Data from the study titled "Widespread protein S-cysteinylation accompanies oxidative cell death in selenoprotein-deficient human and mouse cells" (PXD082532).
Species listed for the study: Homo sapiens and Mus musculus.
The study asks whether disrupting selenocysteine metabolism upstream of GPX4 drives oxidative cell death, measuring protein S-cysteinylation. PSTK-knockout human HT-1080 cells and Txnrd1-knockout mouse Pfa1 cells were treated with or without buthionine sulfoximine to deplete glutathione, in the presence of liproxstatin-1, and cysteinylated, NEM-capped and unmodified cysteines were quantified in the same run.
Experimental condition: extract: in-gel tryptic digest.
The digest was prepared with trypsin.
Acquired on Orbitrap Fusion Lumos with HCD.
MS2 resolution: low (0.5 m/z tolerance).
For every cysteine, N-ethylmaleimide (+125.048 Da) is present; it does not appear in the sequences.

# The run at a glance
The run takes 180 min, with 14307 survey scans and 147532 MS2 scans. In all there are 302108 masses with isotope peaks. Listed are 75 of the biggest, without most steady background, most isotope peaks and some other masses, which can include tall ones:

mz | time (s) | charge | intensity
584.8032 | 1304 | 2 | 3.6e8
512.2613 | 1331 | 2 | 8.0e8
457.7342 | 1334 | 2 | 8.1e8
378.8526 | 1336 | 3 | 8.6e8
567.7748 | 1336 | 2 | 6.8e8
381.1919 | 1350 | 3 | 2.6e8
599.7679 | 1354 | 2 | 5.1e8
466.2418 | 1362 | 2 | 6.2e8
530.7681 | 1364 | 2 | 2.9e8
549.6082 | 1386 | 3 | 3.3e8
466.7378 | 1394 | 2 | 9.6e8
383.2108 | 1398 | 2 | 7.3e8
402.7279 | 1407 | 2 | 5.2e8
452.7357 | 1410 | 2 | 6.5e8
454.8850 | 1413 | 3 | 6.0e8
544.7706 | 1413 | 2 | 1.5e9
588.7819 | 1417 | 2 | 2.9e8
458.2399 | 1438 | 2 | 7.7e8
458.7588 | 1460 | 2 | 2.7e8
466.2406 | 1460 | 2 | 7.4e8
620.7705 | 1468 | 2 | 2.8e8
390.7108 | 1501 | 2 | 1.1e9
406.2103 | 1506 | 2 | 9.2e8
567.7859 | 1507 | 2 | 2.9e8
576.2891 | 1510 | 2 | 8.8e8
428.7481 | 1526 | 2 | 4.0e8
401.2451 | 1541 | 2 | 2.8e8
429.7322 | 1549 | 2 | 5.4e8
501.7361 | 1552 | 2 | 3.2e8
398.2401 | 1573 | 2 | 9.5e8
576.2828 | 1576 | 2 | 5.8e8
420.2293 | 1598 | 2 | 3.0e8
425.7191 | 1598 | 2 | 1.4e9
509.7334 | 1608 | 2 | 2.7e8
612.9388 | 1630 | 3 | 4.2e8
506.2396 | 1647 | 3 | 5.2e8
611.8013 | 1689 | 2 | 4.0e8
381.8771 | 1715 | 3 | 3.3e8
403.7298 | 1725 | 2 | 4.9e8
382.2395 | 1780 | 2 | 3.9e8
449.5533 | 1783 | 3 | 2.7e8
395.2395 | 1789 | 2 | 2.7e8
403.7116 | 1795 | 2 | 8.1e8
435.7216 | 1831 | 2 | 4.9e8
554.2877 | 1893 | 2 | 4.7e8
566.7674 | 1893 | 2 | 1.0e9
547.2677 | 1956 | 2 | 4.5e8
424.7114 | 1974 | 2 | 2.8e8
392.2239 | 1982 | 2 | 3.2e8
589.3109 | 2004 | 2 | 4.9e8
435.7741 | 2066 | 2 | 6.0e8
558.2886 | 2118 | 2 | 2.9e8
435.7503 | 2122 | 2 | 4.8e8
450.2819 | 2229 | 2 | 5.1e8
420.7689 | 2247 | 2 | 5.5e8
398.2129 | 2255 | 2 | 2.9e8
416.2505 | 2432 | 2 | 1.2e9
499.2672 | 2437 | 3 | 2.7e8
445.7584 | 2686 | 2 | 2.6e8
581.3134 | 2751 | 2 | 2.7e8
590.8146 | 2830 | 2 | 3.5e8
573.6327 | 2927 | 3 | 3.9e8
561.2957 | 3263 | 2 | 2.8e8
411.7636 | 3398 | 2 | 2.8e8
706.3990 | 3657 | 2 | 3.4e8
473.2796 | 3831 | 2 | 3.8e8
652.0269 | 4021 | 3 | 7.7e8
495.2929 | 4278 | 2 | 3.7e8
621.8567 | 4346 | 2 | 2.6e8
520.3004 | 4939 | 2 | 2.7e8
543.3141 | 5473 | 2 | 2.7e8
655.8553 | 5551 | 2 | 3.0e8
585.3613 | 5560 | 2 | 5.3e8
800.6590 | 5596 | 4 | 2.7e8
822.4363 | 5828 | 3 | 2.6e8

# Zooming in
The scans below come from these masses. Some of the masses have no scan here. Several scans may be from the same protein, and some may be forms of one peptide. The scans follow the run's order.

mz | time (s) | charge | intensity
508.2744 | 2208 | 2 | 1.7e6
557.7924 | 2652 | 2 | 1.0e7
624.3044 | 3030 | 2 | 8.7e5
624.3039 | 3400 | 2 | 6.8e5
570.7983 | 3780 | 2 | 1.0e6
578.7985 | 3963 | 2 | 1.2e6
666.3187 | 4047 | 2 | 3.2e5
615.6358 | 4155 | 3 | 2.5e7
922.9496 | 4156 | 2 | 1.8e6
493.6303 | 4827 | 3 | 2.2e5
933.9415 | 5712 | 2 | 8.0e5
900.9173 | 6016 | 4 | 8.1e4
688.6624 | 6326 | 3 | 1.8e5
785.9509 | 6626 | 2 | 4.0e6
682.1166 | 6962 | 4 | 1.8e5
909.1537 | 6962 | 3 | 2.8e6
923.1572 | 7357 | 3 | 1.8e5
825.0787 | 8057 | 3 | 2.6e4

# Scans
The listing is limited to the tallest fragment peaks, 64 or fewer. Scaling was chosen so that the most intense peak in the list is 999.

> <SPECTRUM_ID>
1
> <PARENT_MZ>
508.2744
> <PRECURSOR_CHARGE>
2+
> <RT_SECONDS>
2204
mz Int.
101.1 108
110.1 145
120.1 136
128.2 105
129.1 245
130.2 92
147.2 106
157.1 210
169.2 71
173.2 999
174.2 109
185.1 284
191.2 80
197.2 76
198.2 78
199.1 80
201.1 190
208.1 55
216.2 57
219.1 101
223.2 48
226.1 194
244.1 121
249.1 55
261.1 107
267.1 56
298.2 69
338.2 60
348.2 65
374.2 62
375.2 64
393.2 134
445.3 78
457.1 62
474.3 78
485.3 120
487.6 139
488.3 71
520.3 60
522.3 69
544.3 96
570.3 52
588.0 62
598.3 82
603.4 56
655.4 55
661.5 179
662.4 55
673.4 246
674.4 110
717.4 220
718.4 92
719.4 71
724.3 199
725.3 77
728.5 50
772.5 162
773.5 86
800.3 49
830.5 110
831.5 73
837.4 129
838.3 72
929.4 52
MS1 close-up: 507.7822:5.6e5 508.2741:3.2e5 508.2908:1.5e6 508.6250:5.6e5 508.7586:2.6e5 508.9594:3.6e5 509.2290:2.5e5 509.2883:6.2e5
Marked peaks: 147.2 y1+, 261.1 y2+, 374.2 y3+, 445.3 y4+, 223.2 y4++, 544.3 y5+, 673.4 y6+, 772.5 y7+, 157.1 b1+, 244.1 b2+, 655.4 y6-H2O+, 226.1 b2-H2O+, 216.2 a2+, 129.1 a1+ or y1-H2O+, 674.4 y6+ M+1, 773.5 y7+ M+1
Peptide: [+42.0106]-NSVEVALNK
Assignment confidence: 0.90

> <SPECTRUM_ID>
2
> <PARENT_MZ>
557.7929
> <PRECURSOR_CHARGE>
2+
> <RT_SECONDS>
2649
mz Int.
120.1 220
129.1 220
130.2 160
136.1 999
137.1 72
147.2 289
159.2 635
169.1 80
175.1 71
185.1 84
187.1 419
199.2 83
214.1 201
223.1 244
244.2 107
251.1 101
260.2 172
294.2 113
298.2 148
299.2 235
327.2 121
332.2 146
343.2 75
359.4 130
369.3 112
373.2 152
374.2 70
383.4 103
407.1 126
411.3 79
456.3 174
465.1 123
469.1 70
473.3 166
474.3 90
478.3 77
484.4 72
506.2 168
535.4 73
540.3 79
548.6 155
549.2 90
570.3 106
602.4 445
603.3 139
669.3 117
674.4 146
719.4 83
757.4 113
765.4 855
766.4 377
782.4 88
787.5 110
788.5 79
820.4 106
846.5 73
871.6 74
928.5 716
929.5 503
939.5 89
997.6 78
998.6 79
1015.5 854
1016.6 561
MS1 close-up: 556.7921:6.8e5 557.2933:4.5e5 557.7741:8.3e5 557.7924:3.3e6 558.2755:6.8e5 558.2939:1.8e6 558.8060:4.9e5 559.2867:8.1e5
Marked peaks: 147.2 y1+, 260.2 y2+, 359.4 y3+, 473.3 y4+, 602.4 y5+, 765.4 y6+, 383.4 y6++, 928.5 y7+, 1015.5 y8+, 187.1 b2+, 129.1 y1-H2O+, 456.3 y4-NH3+, 997.6 y8-H2O+, 998.6 y8-NH3+, 169.1 b2-H2O+, 332.2 b3-H2O+, 159.2 a2+, 136.1 immonium Y, 603.3 y5+ M+1, 766.4 y6+ M+1, 929.5 y7+ M+1, 1016.6 y8+ M+1
Peptide: VSYYENVIK
Assignment confidence: 0.99

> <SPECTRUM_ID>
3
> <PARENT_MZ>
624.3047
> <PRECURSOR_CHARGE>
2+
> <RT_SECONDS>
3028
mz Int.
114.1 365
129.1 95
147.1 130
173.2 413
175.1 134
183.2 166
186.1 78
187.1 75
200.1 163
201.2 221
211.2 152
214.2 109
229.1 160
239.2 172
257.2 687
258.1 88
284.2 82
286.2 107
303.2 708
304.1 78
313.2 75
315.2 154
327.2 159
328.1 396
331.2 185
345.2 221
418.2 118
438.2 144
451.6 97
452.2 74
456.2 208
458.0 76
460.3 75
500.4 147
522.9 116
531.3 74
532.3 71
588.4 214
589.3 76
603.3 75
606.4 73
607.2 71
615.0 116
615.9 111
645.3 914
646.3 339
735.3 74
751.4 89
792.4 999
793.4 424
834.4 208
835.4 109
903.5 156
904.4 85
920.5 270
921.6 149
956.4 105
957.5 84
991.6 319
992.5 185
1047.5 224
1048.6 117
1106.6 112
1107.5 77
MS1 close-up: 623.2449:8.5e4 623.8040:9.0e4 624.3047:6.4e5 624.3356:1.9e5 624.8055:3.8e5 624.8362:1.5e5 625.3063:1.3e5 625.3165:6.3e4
Marked peaks: 175.1 y1+, 303.2 y2+, 418.2 y3+, 531.3 y4+, 588.4 y5+, 645.3 y6+, 792.4 y7+, 920.5 y8+, 991.6 y9+, 1106.6 y10+, 257.2 b2+, 328.1 b3+, 456.2 b4+, 603.3 b5+, 286.2 y2-NH3+, 903.5 y8-NH3+, 239.2 b2-H2O+, 438.2 b4-H2O+, 114.1 a1+, 229.1 a2+, 589.3 y5+ M+1, 646.3 y6+ M+1, 793.4 y7+ M+1, 904.4 y8-NH3+ M+1, 921.6 y8+ M+1, 992.5 y9+ M+1, 1107.5 y10+ M+1
Peptide: [+42.0106]-VDAQFGGIDQR
Assignment confidence: 0.85
Also possible: another sequence or form 0.15

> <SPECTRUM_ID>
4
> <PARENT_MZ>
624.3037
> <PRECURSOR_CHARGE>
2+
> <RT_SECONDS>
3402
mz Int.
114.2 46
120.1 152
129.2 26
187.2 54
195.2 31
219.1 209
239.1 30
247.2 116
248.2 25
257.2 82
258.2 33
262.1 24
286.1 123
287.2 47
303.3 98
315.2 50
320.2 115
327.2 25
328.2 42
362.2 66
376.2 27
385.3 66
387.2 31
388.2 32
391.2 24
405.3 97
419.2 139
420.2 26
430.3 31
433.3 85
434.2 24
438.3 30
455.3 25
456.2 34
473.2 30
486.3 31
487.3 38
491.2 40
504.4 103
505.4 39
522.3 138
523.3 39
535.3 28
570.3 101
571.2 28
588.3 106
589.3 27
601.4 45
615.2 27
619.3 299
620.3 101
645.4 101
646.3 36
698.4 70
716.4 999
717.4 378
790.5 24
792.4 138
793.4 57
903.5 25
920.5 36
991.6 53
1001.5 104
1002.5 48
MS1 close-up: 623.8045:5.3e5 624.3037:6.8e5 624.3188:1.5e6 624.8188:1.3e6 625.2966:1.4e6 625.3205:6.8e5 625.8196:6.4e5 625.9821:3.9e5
Same precursor as scan 3, but 6 min later. The peaks in common include scan 3's b3+, b4+, y2+, y5+, y6+, y7+, y8+ and y9+.
Marked peaks: 303.3 y2+, 588.3 y5+, 645.4 y6+, 792.4 y7+, 920.5 y8+, 991.6 y9+, 257.2 b2+, 328.2 b3+, 456.2 b4+, 570.3 y5-H2O+, 903.5 y8-NH3+, 239.1 b2-H2O+, 438.3 b4-H2O+, 114.2 a1+, 120.1 immonium F, 589.3 y5+ M+1, 646.3 y6+ M+1, 793.4 y7+ M+1
Peptide: [+42.0106]-VDAQFGGIDQR
Assignment confidence: 0.85
Also possible: another sequence or form 0.15

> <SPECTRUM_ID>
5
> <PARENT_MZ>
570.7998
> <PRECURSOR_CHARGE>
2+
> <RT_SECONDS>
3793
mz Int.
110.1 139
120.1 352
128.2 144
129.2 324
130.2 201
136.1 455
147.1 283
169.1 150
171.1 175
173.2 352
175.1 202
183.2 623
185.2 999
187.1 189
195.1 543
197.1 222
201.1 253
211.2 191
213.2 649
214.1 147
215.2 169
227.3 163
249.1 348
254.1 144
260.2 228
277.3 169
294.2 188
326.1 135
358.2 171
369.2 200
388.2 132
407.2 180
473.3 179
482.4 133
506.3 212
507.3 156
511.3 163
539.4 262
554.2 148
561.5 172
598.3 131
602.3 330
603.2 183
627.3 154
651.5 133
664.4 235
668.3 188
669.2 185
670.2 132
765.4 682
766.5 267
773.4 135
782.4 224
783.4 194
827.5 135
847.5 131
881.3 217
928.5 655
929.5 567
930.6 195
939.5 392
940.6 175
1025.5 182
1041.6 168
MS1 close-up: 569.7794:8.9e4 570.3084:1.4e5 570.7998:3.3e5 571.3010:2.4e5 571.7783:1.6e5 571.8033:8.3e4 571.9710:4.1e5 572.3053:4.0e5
Relative to scan 2, the neutral mass is about 26.01 Da heavier. Recurring here: that scan's y1+, y2+, y4+, y5+, y6+ and y7+. Shifted by that mass: that scan's b2+ to 213.2.
Marked peaks: 147.1 y1+, 260.2 y2+, 473.3 y4+, 602.3 y5+, 765.4 y6+, 928.5 y7+, 213.2 b2+, 539.4 b4+, 668.3 b5+, 782.4 b6+, 881.3 b7+, 129.2 y1-H2O+, 195.1 b2-H2O+, 358.2 b3-H2O+, 185.2 a2+, 136.1 immonium Y, 766.5 y6+ M+1
Peptide: [+26.0157]-VSYYENVIK
Assignment confidence: 0.75
Also possible: another sequence or form 0.25

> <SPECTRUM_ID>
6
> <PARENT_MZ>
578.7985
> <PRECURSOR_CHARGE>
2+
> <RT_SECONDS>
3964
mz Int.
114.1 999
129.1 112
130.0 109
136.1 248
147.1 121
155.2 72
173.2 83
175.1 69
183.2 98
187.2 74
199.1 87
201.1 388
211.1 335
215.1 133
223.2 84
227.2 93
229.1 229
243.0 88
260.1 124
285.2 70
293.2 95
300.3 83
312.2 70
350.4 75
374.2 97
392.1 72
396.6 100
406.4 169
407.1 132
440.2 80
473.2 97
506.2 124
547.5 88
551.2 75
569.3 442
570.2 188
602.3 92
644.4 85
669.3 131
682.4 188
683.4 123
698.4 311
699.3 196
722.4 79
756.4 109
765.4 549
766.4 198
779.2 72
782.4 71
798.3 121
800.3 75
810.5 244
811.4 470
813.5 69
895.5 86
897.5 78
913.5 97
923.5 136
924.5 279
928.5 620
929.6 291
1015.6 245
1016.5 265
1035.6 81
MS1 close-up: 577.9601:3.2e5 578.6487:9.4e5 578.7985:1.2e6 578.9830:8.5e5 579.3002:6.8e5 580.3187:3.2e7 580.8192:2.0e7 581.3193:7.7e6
Relative to scan 2, this peptide measures about 42.01 Da heavier. Shared peaks include scan 2's y1+, y2+, y4+, y5+, y6+, y7+ and y8+. Moved by the same mass: that scan's b2+ to 229.1.
Marked peaks: 147.1 y1+, 260.1 y2+, 473.2 y4+, 602.3 y5+, 765.4 y6+, 928.5 y7+, 1015.6 y8+, 229.1 b2+, 392.1 b3+, 798.3 b6+, 897.5 b7+, 129.1 y1-H2O+, 211.1 b2-H2O+, 374.2 b3-H2O+, 114.1 a1+, 201.1 a2+, 136.1 immonium Y, 766.4 y6+ M+1, 929.6 y7+ M+1
Peptide: [+42.0106]-VSYYENVIK
Assignment confidence: 0.85
Also possible: another sequence or form 0.15

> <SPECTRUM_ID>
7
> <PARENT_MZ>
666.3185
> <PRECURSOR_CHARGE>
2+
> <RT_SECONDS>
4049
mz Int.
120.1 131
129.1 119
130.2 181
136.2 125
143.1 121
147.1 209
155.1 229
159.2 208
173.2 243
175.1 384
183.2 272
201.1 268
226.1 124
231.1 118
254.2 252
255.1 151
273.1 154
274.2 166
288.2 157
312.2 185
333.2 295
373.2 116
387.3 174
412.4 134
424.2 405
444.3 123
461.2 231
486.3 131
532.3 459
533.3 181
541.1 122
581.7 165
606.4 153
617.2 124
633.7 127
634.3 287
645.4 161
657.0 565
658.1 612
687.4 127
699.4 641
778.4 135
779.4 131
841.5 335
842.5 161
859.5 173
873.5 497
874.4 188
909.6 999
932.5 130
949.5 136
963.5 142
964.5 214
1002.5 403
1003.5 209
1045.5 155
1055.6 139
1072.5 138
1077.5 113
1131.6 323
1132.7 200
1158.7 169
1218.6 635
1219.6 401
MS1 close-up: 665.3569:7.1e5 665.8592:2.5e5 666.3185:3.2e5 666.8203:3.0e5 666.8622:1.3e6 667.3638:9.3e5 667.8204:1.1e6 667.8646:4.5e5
Marked peaks: 147.1 y1+, 333.2 y2+, 461.2 y3+, 532.3 y4+, 645.4 y5+, 873.5 y6+, 1002.5 y7+, 1131.6 y8+, 1218.6 y9+, 201.1 b2+, 687.4 b5+, 129.1 y1-H2O+, 183.2 b2-H2O+, 312.2 b3-H2O+, 173.2 a2+, 657.0 prec-H2O++, 159.2 immonium W, 533.3 y4+ M+1, 874.4 y6+ M+1, 1003.5 y7+ M+1, 1132.7 y8+ M+1, 1219.6 y9+ M+1
Peptide: ISEECIAQWK
Assignment confidence: 0.99

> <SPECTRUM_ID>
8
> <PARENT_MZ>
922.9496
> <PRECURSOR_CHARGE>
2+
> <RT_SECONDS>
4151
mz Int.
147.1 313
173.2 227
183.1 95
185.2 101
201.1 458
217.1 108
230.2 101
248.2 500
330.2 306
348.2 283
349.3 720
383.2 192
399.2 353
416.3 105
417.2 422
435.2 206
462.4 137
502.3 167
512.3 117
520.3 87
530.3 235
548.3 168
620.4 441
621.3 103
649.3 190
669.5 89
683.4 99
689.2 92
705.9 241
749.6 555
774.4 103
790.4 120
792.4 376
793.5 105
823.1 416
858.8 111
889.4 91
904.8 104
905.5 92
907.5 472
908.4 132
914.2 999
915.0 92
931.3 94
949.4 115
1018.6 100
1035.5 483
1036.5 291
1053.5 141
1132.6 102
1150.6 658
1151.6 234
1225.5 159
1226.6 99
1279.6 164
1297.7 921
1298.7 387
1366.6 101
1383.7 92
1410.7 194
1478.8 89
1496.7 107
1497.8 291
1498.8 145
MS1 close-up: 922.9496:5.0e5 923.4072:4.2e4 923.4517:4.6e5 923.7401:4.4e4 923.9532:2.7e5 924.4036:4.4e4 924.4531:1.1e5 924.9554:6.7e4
Marked peaks: 147.1 y1+, 248.2 y2+, 349.3 y3+, 462.4 y4+, 620.4 y6+, 792.4 y8+, 907.5 y9+, 1035.5 y10+, 1150.6 y11+, 1297.7 y12+, 649.3 y12++, 1410.7 y13+, 705.9 y13++, 1497.8 y14+, 749.6 y14++, 823.1 y15++, 201.1 b2+, 348.2 b3+, 435.2 b4+, 548.3 b5+, 1053.5 b9+, 1225.5 b11+, 1383.7 b13+, 1496.7 b14+, 230.2 y2-H2O+, 774.4 y8-H2O+, 889.4 y9-H2O+, 1018.6 y10-NH3+, 1132.6 y11-H2O+, 1279.6 y12-H2O+, 183.1 b2-H2O+, 330.2 b3-H2O+, 417.2 b4-H2O+, 530.3 b5-H2O+, 1366.6 b13-NH3+, 173.2 a2+, 520.3 a5+, 914.2 prec-H2O++, 621.3 y6+ M+1, 793.5 y8+ M+1, 908.4 y9+ M+1, 1151.6 y11+ M+1, 1226.6 b11+ M+1, 1298.7 y12+ M+1, 1498.8 y14+ M+1
Peptide: EAFSLFDKDGDGTITTK
Assignment confidence: 0.99

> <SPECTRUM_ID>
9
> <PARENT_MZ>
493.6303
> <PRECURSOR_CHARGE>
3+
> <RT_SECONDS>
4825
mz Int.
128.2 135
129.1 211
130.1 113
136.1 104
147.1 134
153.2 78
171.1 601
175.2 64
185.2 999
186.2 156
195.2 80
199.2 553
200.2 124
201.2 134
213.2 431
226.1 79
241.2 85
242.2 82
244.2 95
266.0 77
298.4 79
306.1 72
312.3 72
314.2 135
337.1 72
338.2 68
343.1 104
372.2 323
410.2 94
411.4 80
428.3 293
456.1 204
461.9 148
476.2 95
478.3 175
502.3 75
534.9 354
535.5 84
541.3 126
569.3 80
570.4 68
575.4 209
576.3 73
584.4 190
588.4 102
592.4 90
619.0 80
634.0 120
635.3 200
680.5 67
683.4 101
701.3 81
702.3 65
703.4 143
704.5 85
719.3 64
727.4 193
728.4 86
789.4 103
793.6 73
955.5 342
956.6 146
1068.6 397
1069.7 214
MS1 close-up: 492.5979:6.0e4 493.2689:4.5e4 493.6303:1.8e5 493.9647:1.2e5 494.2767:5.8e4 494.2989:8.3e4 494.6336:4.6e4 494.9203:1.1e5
Marked peaks: 147.1 y1+, 372.2 y3+, 727.4 y6+, 955.5 y7+, 478.3 y7++, 1068.6 y8+, 534.9 y8++, 584.4 y9++, 634.0 y10++, 683.4 y11++, 456.1 y11+++, 213.2 b2+, 312.3 b3+, 129.1 y1-H2O+, 195.2 b2-H2O+, 185.2 a2+, 728.4 y6+ M+1, 956.6 y7+ M+1, 1069.7 y8+ M+1
Peptide: LVVVLCNLKPQK
Assignment confidence: 0.98

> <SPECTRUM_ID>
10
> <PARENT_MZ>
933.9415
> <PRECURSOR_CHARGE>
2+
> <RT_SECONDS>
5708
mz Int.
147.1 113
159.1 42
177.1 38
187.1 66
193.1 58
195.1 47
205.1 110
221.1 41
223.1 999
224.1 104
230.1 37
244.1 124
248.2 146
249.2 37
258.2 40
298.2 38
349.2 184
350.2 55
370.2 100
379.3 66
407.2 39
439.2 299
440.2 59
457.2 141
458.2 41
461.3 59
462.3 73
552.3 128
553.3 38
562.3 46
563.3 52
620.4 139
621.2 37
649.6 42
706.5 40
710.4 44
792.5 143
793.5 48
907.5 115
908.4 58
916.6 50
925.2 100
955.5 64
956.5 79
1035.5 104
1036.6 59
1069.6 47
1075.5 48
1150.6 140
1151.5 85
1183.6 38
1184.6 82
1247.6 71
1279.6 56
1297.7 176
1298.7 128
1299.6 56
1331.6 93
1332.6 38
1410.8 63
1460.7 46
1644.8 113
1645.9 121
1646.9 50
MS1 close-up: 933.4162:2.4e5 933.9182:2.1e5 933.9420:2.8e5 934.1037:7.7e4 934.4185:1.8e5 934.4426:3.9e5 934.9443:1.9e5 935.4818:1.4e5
Compared with scan 8, this peptide measures about 21.98 Da heavier. Recurring here: that scan's y6+, y8+, y9+, y10+, y11+, y12+, y12++ and y13+. Shifted by that mass: scan 8's b2+ to 223.1, b3+ to 370.2, b4+ to 457.2, b9+ to 1075.5, b11+ to 1247.6.
Marked peaks: 147.1 y1+, 248.2 y2+, 349.2 y3+, 462.3 y4+, 563.3 y5+, 620.4 y6+, 792.5 y8+, 907.5 y9+, 1035.5 y10+, 1150.6 y11+, 1297.7 y12+, 649.6 y12++, 1410.8 y13+, 1644.8 y15+, 223.1 b2+, 370.2 b3+, 457.2 b4+, 1075.5 b9+, 1247.6 b11+, 230.1 y2-H2O+, 1279.6 y12-H2O+, 205.1 b2-H2O+, 439.2 b4-H2O+, 552.3 b5-H2O+, 195.1 a2+, 925.2 prec-H2O++, 350.2 y3+ M+1, 440.2 b4-H2O+ M+1, 458.2 b4+ M+1, 553.3 b5-H2O+ M+1, 621.2 y6+ M+1, 793.5 y8+ M+1, 908.4 y9+ M+1, 1036.6 y10+ M+1, 1151.5 y11+ M+1, 1298.7 y12+ M+1, 1645.9 y15+ M+1
Peptide: EAFSLFDKDGDGTITTK with a sodium ion in place of a proton (+21.982 Da) (unlocalised)
Assignment confidence: 0.90

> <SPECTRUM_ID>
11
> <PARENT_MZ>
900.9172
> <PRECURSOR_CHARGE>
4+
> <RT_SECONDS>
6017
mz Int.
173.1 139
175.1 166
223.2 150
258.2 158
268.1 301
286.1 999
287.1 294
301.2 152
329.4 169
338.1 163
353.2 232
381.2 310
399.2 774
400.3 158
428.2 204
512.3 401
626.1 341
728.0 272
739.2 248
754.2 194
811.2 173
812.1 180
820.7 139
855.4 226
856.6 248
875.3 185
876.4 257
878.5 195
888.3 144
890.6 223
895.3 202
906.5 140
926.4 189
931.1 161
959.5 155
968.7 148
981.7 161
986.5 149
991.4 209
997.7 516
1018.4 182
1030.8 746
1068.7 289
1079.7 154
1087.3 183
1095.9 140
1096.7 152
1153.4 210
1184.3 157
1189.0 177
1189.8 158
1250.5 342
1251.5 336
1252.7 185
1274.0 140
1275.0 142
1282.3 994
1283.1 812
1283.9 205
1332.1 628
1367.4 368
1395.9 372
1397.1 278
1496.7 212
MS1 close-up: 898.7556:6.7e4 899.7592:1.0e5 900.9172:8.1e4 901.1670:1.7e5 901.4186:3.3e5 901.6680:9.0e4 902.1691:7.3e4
Marked peaks: 175.1 y1+, 338.1 y2+, 875.3 y7+, 1153.4 y9+, 1250.5 y10+, 626.1 y10++, 1018.4 y16++, 1087.3 y17++, 1189.0 y19++, 1282.3 y21++, 888.3 y22+++, 1367.4 y23++, 1395.9 y24++, 968.7 y25+++, 997.7 y26+++, 1030.8 y27+++, 286.1 b2+, 399.2 b3+, 512.3 b4+, 268.1 b2-H2O+, 381.2 b3-H2O+, 258.2 a2+, 400.3 b3+ M+1, 1251.5 y10+ M+1
Peptide: [+42.0106]-ENILVSLGAVGEGFHNYHHSFPYDYSASEYR
Assignment confidence: 0.80
Also possible: another sequence or form 0.20

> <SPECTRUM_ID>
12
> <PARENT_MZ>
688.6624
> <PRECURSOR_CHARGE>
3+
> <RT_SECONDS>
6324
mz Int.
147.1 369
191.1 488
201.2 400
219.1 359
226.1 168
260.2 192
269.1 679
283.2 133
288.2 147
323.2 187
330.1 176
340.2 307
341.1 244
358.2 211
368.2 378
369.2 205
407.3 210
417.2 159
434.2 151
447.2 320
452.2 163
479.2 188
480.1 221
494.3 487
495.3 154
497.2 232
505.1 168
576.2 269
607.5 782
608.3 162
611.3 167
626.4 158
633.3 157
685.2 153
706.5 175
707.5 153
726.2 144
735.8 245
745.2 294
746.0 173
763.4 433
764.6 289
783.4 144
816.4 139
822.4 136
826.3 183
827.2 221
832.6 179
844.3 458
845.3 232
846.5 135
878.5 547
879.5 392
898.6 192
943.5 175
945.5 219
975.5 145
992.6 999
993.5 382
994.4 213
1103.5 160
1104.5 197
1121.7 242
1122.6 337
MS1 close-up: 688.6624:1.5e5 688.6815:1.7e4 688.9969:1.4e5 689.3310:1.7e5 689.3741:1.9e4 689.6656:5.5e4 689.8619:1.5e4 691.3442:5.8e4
Marked peaks: 147.1 y1+, 260.2 y2+, 407.3 y3+, 494.3 y4+, 607.5 y5+, 706.5 y6+, 763.4 y7+, 878.5 y8+, 992.6 y9+, 1121.7 y10+, 745.2 y14++, 219.1 b2+, 447.2 b3+, 576.2 b4+, 844.3 b7+, 943.5 b8+, 1104.5 y10-NH3+, 826.3 b7-H2O+, 191.1 a2+, 495.3 y4+ M+1, 608.3 y5+ M+1, 845.3 b7+ M+1, 879.5 y8+ M+1, 993.5 y9+ M+1
Peptide: AFCEPGNVENN[+0.9840]GVLSFIK
Assignment confidence: 0.95

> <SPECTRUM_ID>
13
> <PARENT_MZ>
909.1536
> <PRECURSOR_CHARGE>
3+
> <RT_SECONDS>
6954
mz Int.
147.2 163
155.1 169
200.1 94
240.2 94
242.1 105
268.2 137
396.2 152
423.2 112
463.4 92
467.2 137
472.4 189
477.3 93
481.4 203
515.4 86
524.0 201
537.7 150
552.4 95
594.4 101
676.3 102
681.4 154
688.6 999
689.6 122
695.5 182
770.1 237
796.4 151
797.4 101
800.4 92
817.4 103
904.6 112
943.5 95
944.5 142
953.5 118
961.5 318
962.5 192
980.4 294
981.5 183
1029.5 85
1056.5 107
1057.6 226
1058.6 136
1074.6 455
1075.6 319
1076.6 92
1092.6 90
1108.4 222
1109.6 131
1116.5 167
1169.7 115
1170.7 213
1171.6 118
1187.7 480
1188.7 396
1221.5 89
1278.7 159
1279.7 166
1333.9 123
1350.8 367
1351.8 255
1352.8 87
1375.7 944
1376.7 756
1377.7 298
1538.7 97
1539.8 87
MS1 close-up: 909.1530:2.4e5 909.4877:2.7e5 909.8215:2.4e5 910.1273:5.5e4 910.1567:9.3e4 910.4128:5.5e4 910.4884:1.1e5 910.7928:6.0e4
Marked peaks: 147.2 y1+, 423.2 y3+, 552.4 y4+, 681.4 y5+, 796.4 y6+, 980.4 y8+, 1108.4 y9+, 1221.5 y10+, 1278.7 y11+, 1375.7 y12+, 688.6 y12++, 1538.7 y13+, 770.1 y13++, 1116.5 y20++, 817.4 b7+, 904.6 b8+, 961.5 b9+, 481.4 b9++, 1074.6 b10+, 1187.7 b11+, 594.4 b11++, 1350.8 b12+, 242.1 y2-H2O+, 477.3 b4-NH3+, 943.5 b9-H2O+, 944.5 b9-NH3+, 1057.6 b10-NH3+, 1169.7 b11-H2O+, 1170.7 b11-NH3+, 200.1 a2+, 800.4 b7-NH3+ or b15-H2O++, 797.4 y6+ M+1, 981.5 y8+ M+1, 1058.6 b10-NH3+ M+1, 1075.6 b10+ M+1, 1109.6 y9+ M+1, 1171.6 b11-NH3+ M+1, 1188.7 b11+ M+1, 1351.8 b12+ M+1, 1376.7 y12+ M+1, 1539.8 y13+ M+1
Peptide: QVEHPLLSGLLYPGLQALDEEYLK
Assignment confidence: 0.99

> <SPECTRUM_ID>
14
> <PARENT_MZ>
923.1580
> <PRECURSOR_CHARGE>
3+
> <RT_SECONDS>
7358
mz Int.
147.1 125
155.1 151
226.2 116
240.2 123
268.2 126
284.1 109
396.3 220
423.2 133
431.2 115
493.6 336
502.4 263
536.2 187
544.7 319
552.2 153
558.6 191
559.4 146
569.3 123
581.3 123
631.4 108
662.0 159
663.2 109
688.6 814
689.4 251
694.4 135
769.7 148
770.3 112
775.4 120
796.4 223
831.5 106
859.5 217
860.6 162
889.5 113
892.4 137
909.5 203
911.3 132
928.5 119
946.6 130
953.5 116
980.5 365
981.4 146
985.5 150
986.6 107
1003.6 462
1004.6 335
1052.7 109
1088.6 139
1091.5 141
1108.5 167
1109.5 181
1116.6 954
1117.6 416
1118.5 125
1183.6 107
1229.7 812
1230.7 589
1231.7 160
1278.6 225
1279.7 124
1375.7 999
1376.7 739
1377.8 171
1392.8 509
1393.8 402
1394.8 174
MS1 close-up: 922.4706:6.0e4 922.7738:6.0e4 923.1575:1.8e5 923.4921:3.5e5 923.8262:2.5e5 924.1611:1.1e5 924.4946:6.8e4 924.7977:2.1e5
Relative to scan 13, the neutral mass is about 42.01 Da heavier. Recurring here: that scan's y3+, y6+, y8+, y9+, y11+, y12+, y12++ and y13++. Moved by the same mass, divided by the ion's charge: that scan's b7+ to 859.5, b8+ to 946.6, b9+ to 1003.6, b9++ to 502.4, b11+ to 1229.7.
Marked peaks: 147.1 y1+, 423.2 y3+, 796.4 y6+, 909.5 y7+, 980.5 y8+, 1108.5 y9+, 1278.6 y11+, 1375.7 y12+, 688.6 y12++, 770.3 y13++, 536.2 b4+, 859.5 b7+, 946.6 b8+, 1003.6 b9+, 502.4 b9++, 1229.7 b11+, 1392.8 b12+, 1091.5 y9-NH3+, 928.5 b8-H2O+, 985.5 b9-H2O+, 831.5 a7+, 1116.6 b10+ or y20++, 981.4 y8+ M+1, 1004.6 b9+ M+1, 1230.7 b11+ M+1, 1279.7 y11+ M+1, 1376.7 y12+ M+1, 1393.8 b12+ M+1
Peptide: [+42.0106]-QVEHPLLSGLLYPGLQALDEEYLK
Assignment confidence: 0.80
Also possible: another sequence or form 0.20

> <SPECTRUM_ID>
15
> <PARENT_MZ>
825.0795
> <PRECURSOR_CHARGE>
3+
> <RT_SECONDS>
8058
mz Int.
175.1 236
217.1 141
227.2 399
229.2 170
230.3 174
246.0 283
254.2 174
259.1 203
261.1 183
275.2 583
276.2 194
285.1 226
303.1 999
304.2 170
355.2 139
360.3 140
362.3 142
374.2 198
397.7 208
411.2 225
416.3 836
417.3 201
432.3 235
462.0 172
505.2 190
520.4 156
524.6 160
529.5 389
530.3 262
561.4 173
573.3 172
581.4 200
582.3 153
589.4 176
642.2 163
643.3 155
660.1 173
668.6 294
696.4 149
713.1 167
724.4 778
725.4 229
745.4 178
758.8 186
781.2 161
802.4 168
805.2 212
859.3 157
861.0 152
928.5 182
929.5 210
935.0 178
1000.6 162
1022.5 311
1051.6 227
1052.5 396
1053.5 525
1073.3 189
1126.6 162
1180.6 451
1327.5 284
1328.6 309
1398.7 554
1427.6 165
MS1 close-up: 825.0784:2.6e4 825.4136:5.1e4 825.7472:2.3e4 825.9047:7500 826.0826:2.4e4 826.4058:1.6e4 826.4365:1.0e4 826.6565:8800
Marked peaks: 175.1 y1+, 432.3 y3+, 561.4 y4+, 724.4 y5+, 1052.5 y8+, 1180.6 y9+, 1327.5 y10+, 1398.7 y11+, 303.1 b2+, 416.3 b3+, 529.5 b4+, 928.5 b8+, 229.2 y2-NH3+, 285.1 b2-H2O+, 275.2 a2+, 417.3 b3+ M+1, 725.4 y5+ M+1
Peptide: [+42.0106]-LFLIIANTM[+15.9949]AFQNDVYEWAR
Assignment confidence: 0.80
Also possible: another sequence or form 0.20

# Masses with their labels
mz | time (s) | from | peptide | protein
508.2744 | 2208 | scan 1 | [+42.0106]-NSVEVALNK | YARS1
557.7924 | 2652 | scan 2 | VSYYENVIK | YARS1
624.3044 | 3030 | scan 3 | [+42.0106]-VDAQFGGIDQR | YARS1
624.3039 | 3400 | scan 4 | [+42.0106]-VDAQFGGIDQR | YARS1
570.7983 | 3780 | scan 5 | [+26.0157]-VSYYENVIK (uncertain) | YARS1, if the peptide is right
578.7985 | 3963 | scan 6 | [+42.0106]-VSYYENVIK | YARS1
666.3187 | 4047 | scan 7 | ISEECIAQWK | YARS1
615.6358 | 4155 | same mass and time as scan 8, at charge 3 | EAFSLFDKDGDGTITTK | CALM1
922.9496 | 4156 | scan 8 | EAFSLFDKDGDGTITTK | CALM1
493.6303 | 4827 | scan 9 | LVVVLCNLKPQK | YARS1
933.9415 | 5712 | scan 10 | EAFSLFDKDGDGTITTK, carrying a sodium ion in place of a proton (+21.982 Da) at an undetermined site | CALM1
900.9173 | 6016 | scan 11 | [+42.0106]-ENILVSLGAVGEGFHNYHHSFPYDYSASEYR (uncertain) | SCD, if the peptide is right
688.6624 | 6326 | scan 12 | AFCEPGNVENN[+0.9840]GVLSFIK | YARS1
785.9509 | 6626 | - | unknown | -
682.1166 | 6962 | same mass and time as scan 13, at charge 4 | QVEHPLLSGLLYPGLQALDEEYLK | YARS1
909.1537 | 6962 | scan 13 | QVEHPLLSGLLYPGLQALDEEYLK | YARS1
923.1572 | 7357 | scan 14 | [+42.0106]-QVEHPLLSGLLYPGLQALDEEYLK (uncertain) | YARS1, if the peptide is right
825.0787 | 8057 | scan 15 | [+42.0106]-LFLIIANTM[+15.9949]AFQNDVYEWAR (uncertain) | SCD (or a close relative), if the peptide is right

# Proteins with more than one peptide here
- Scans 1, 2, 3, 4, 6, 7, 9, 12 and 13: 7 peptides of Tyrosine--tRNA ligase, cytoplasmic (YARS1, P54577, Homo sapiens). These scans cover residues 94-102, 155-189, 248-265, 311-319, 419-430 and 497-506 of its 528 residues. Scans 5 and 14 may belong here too.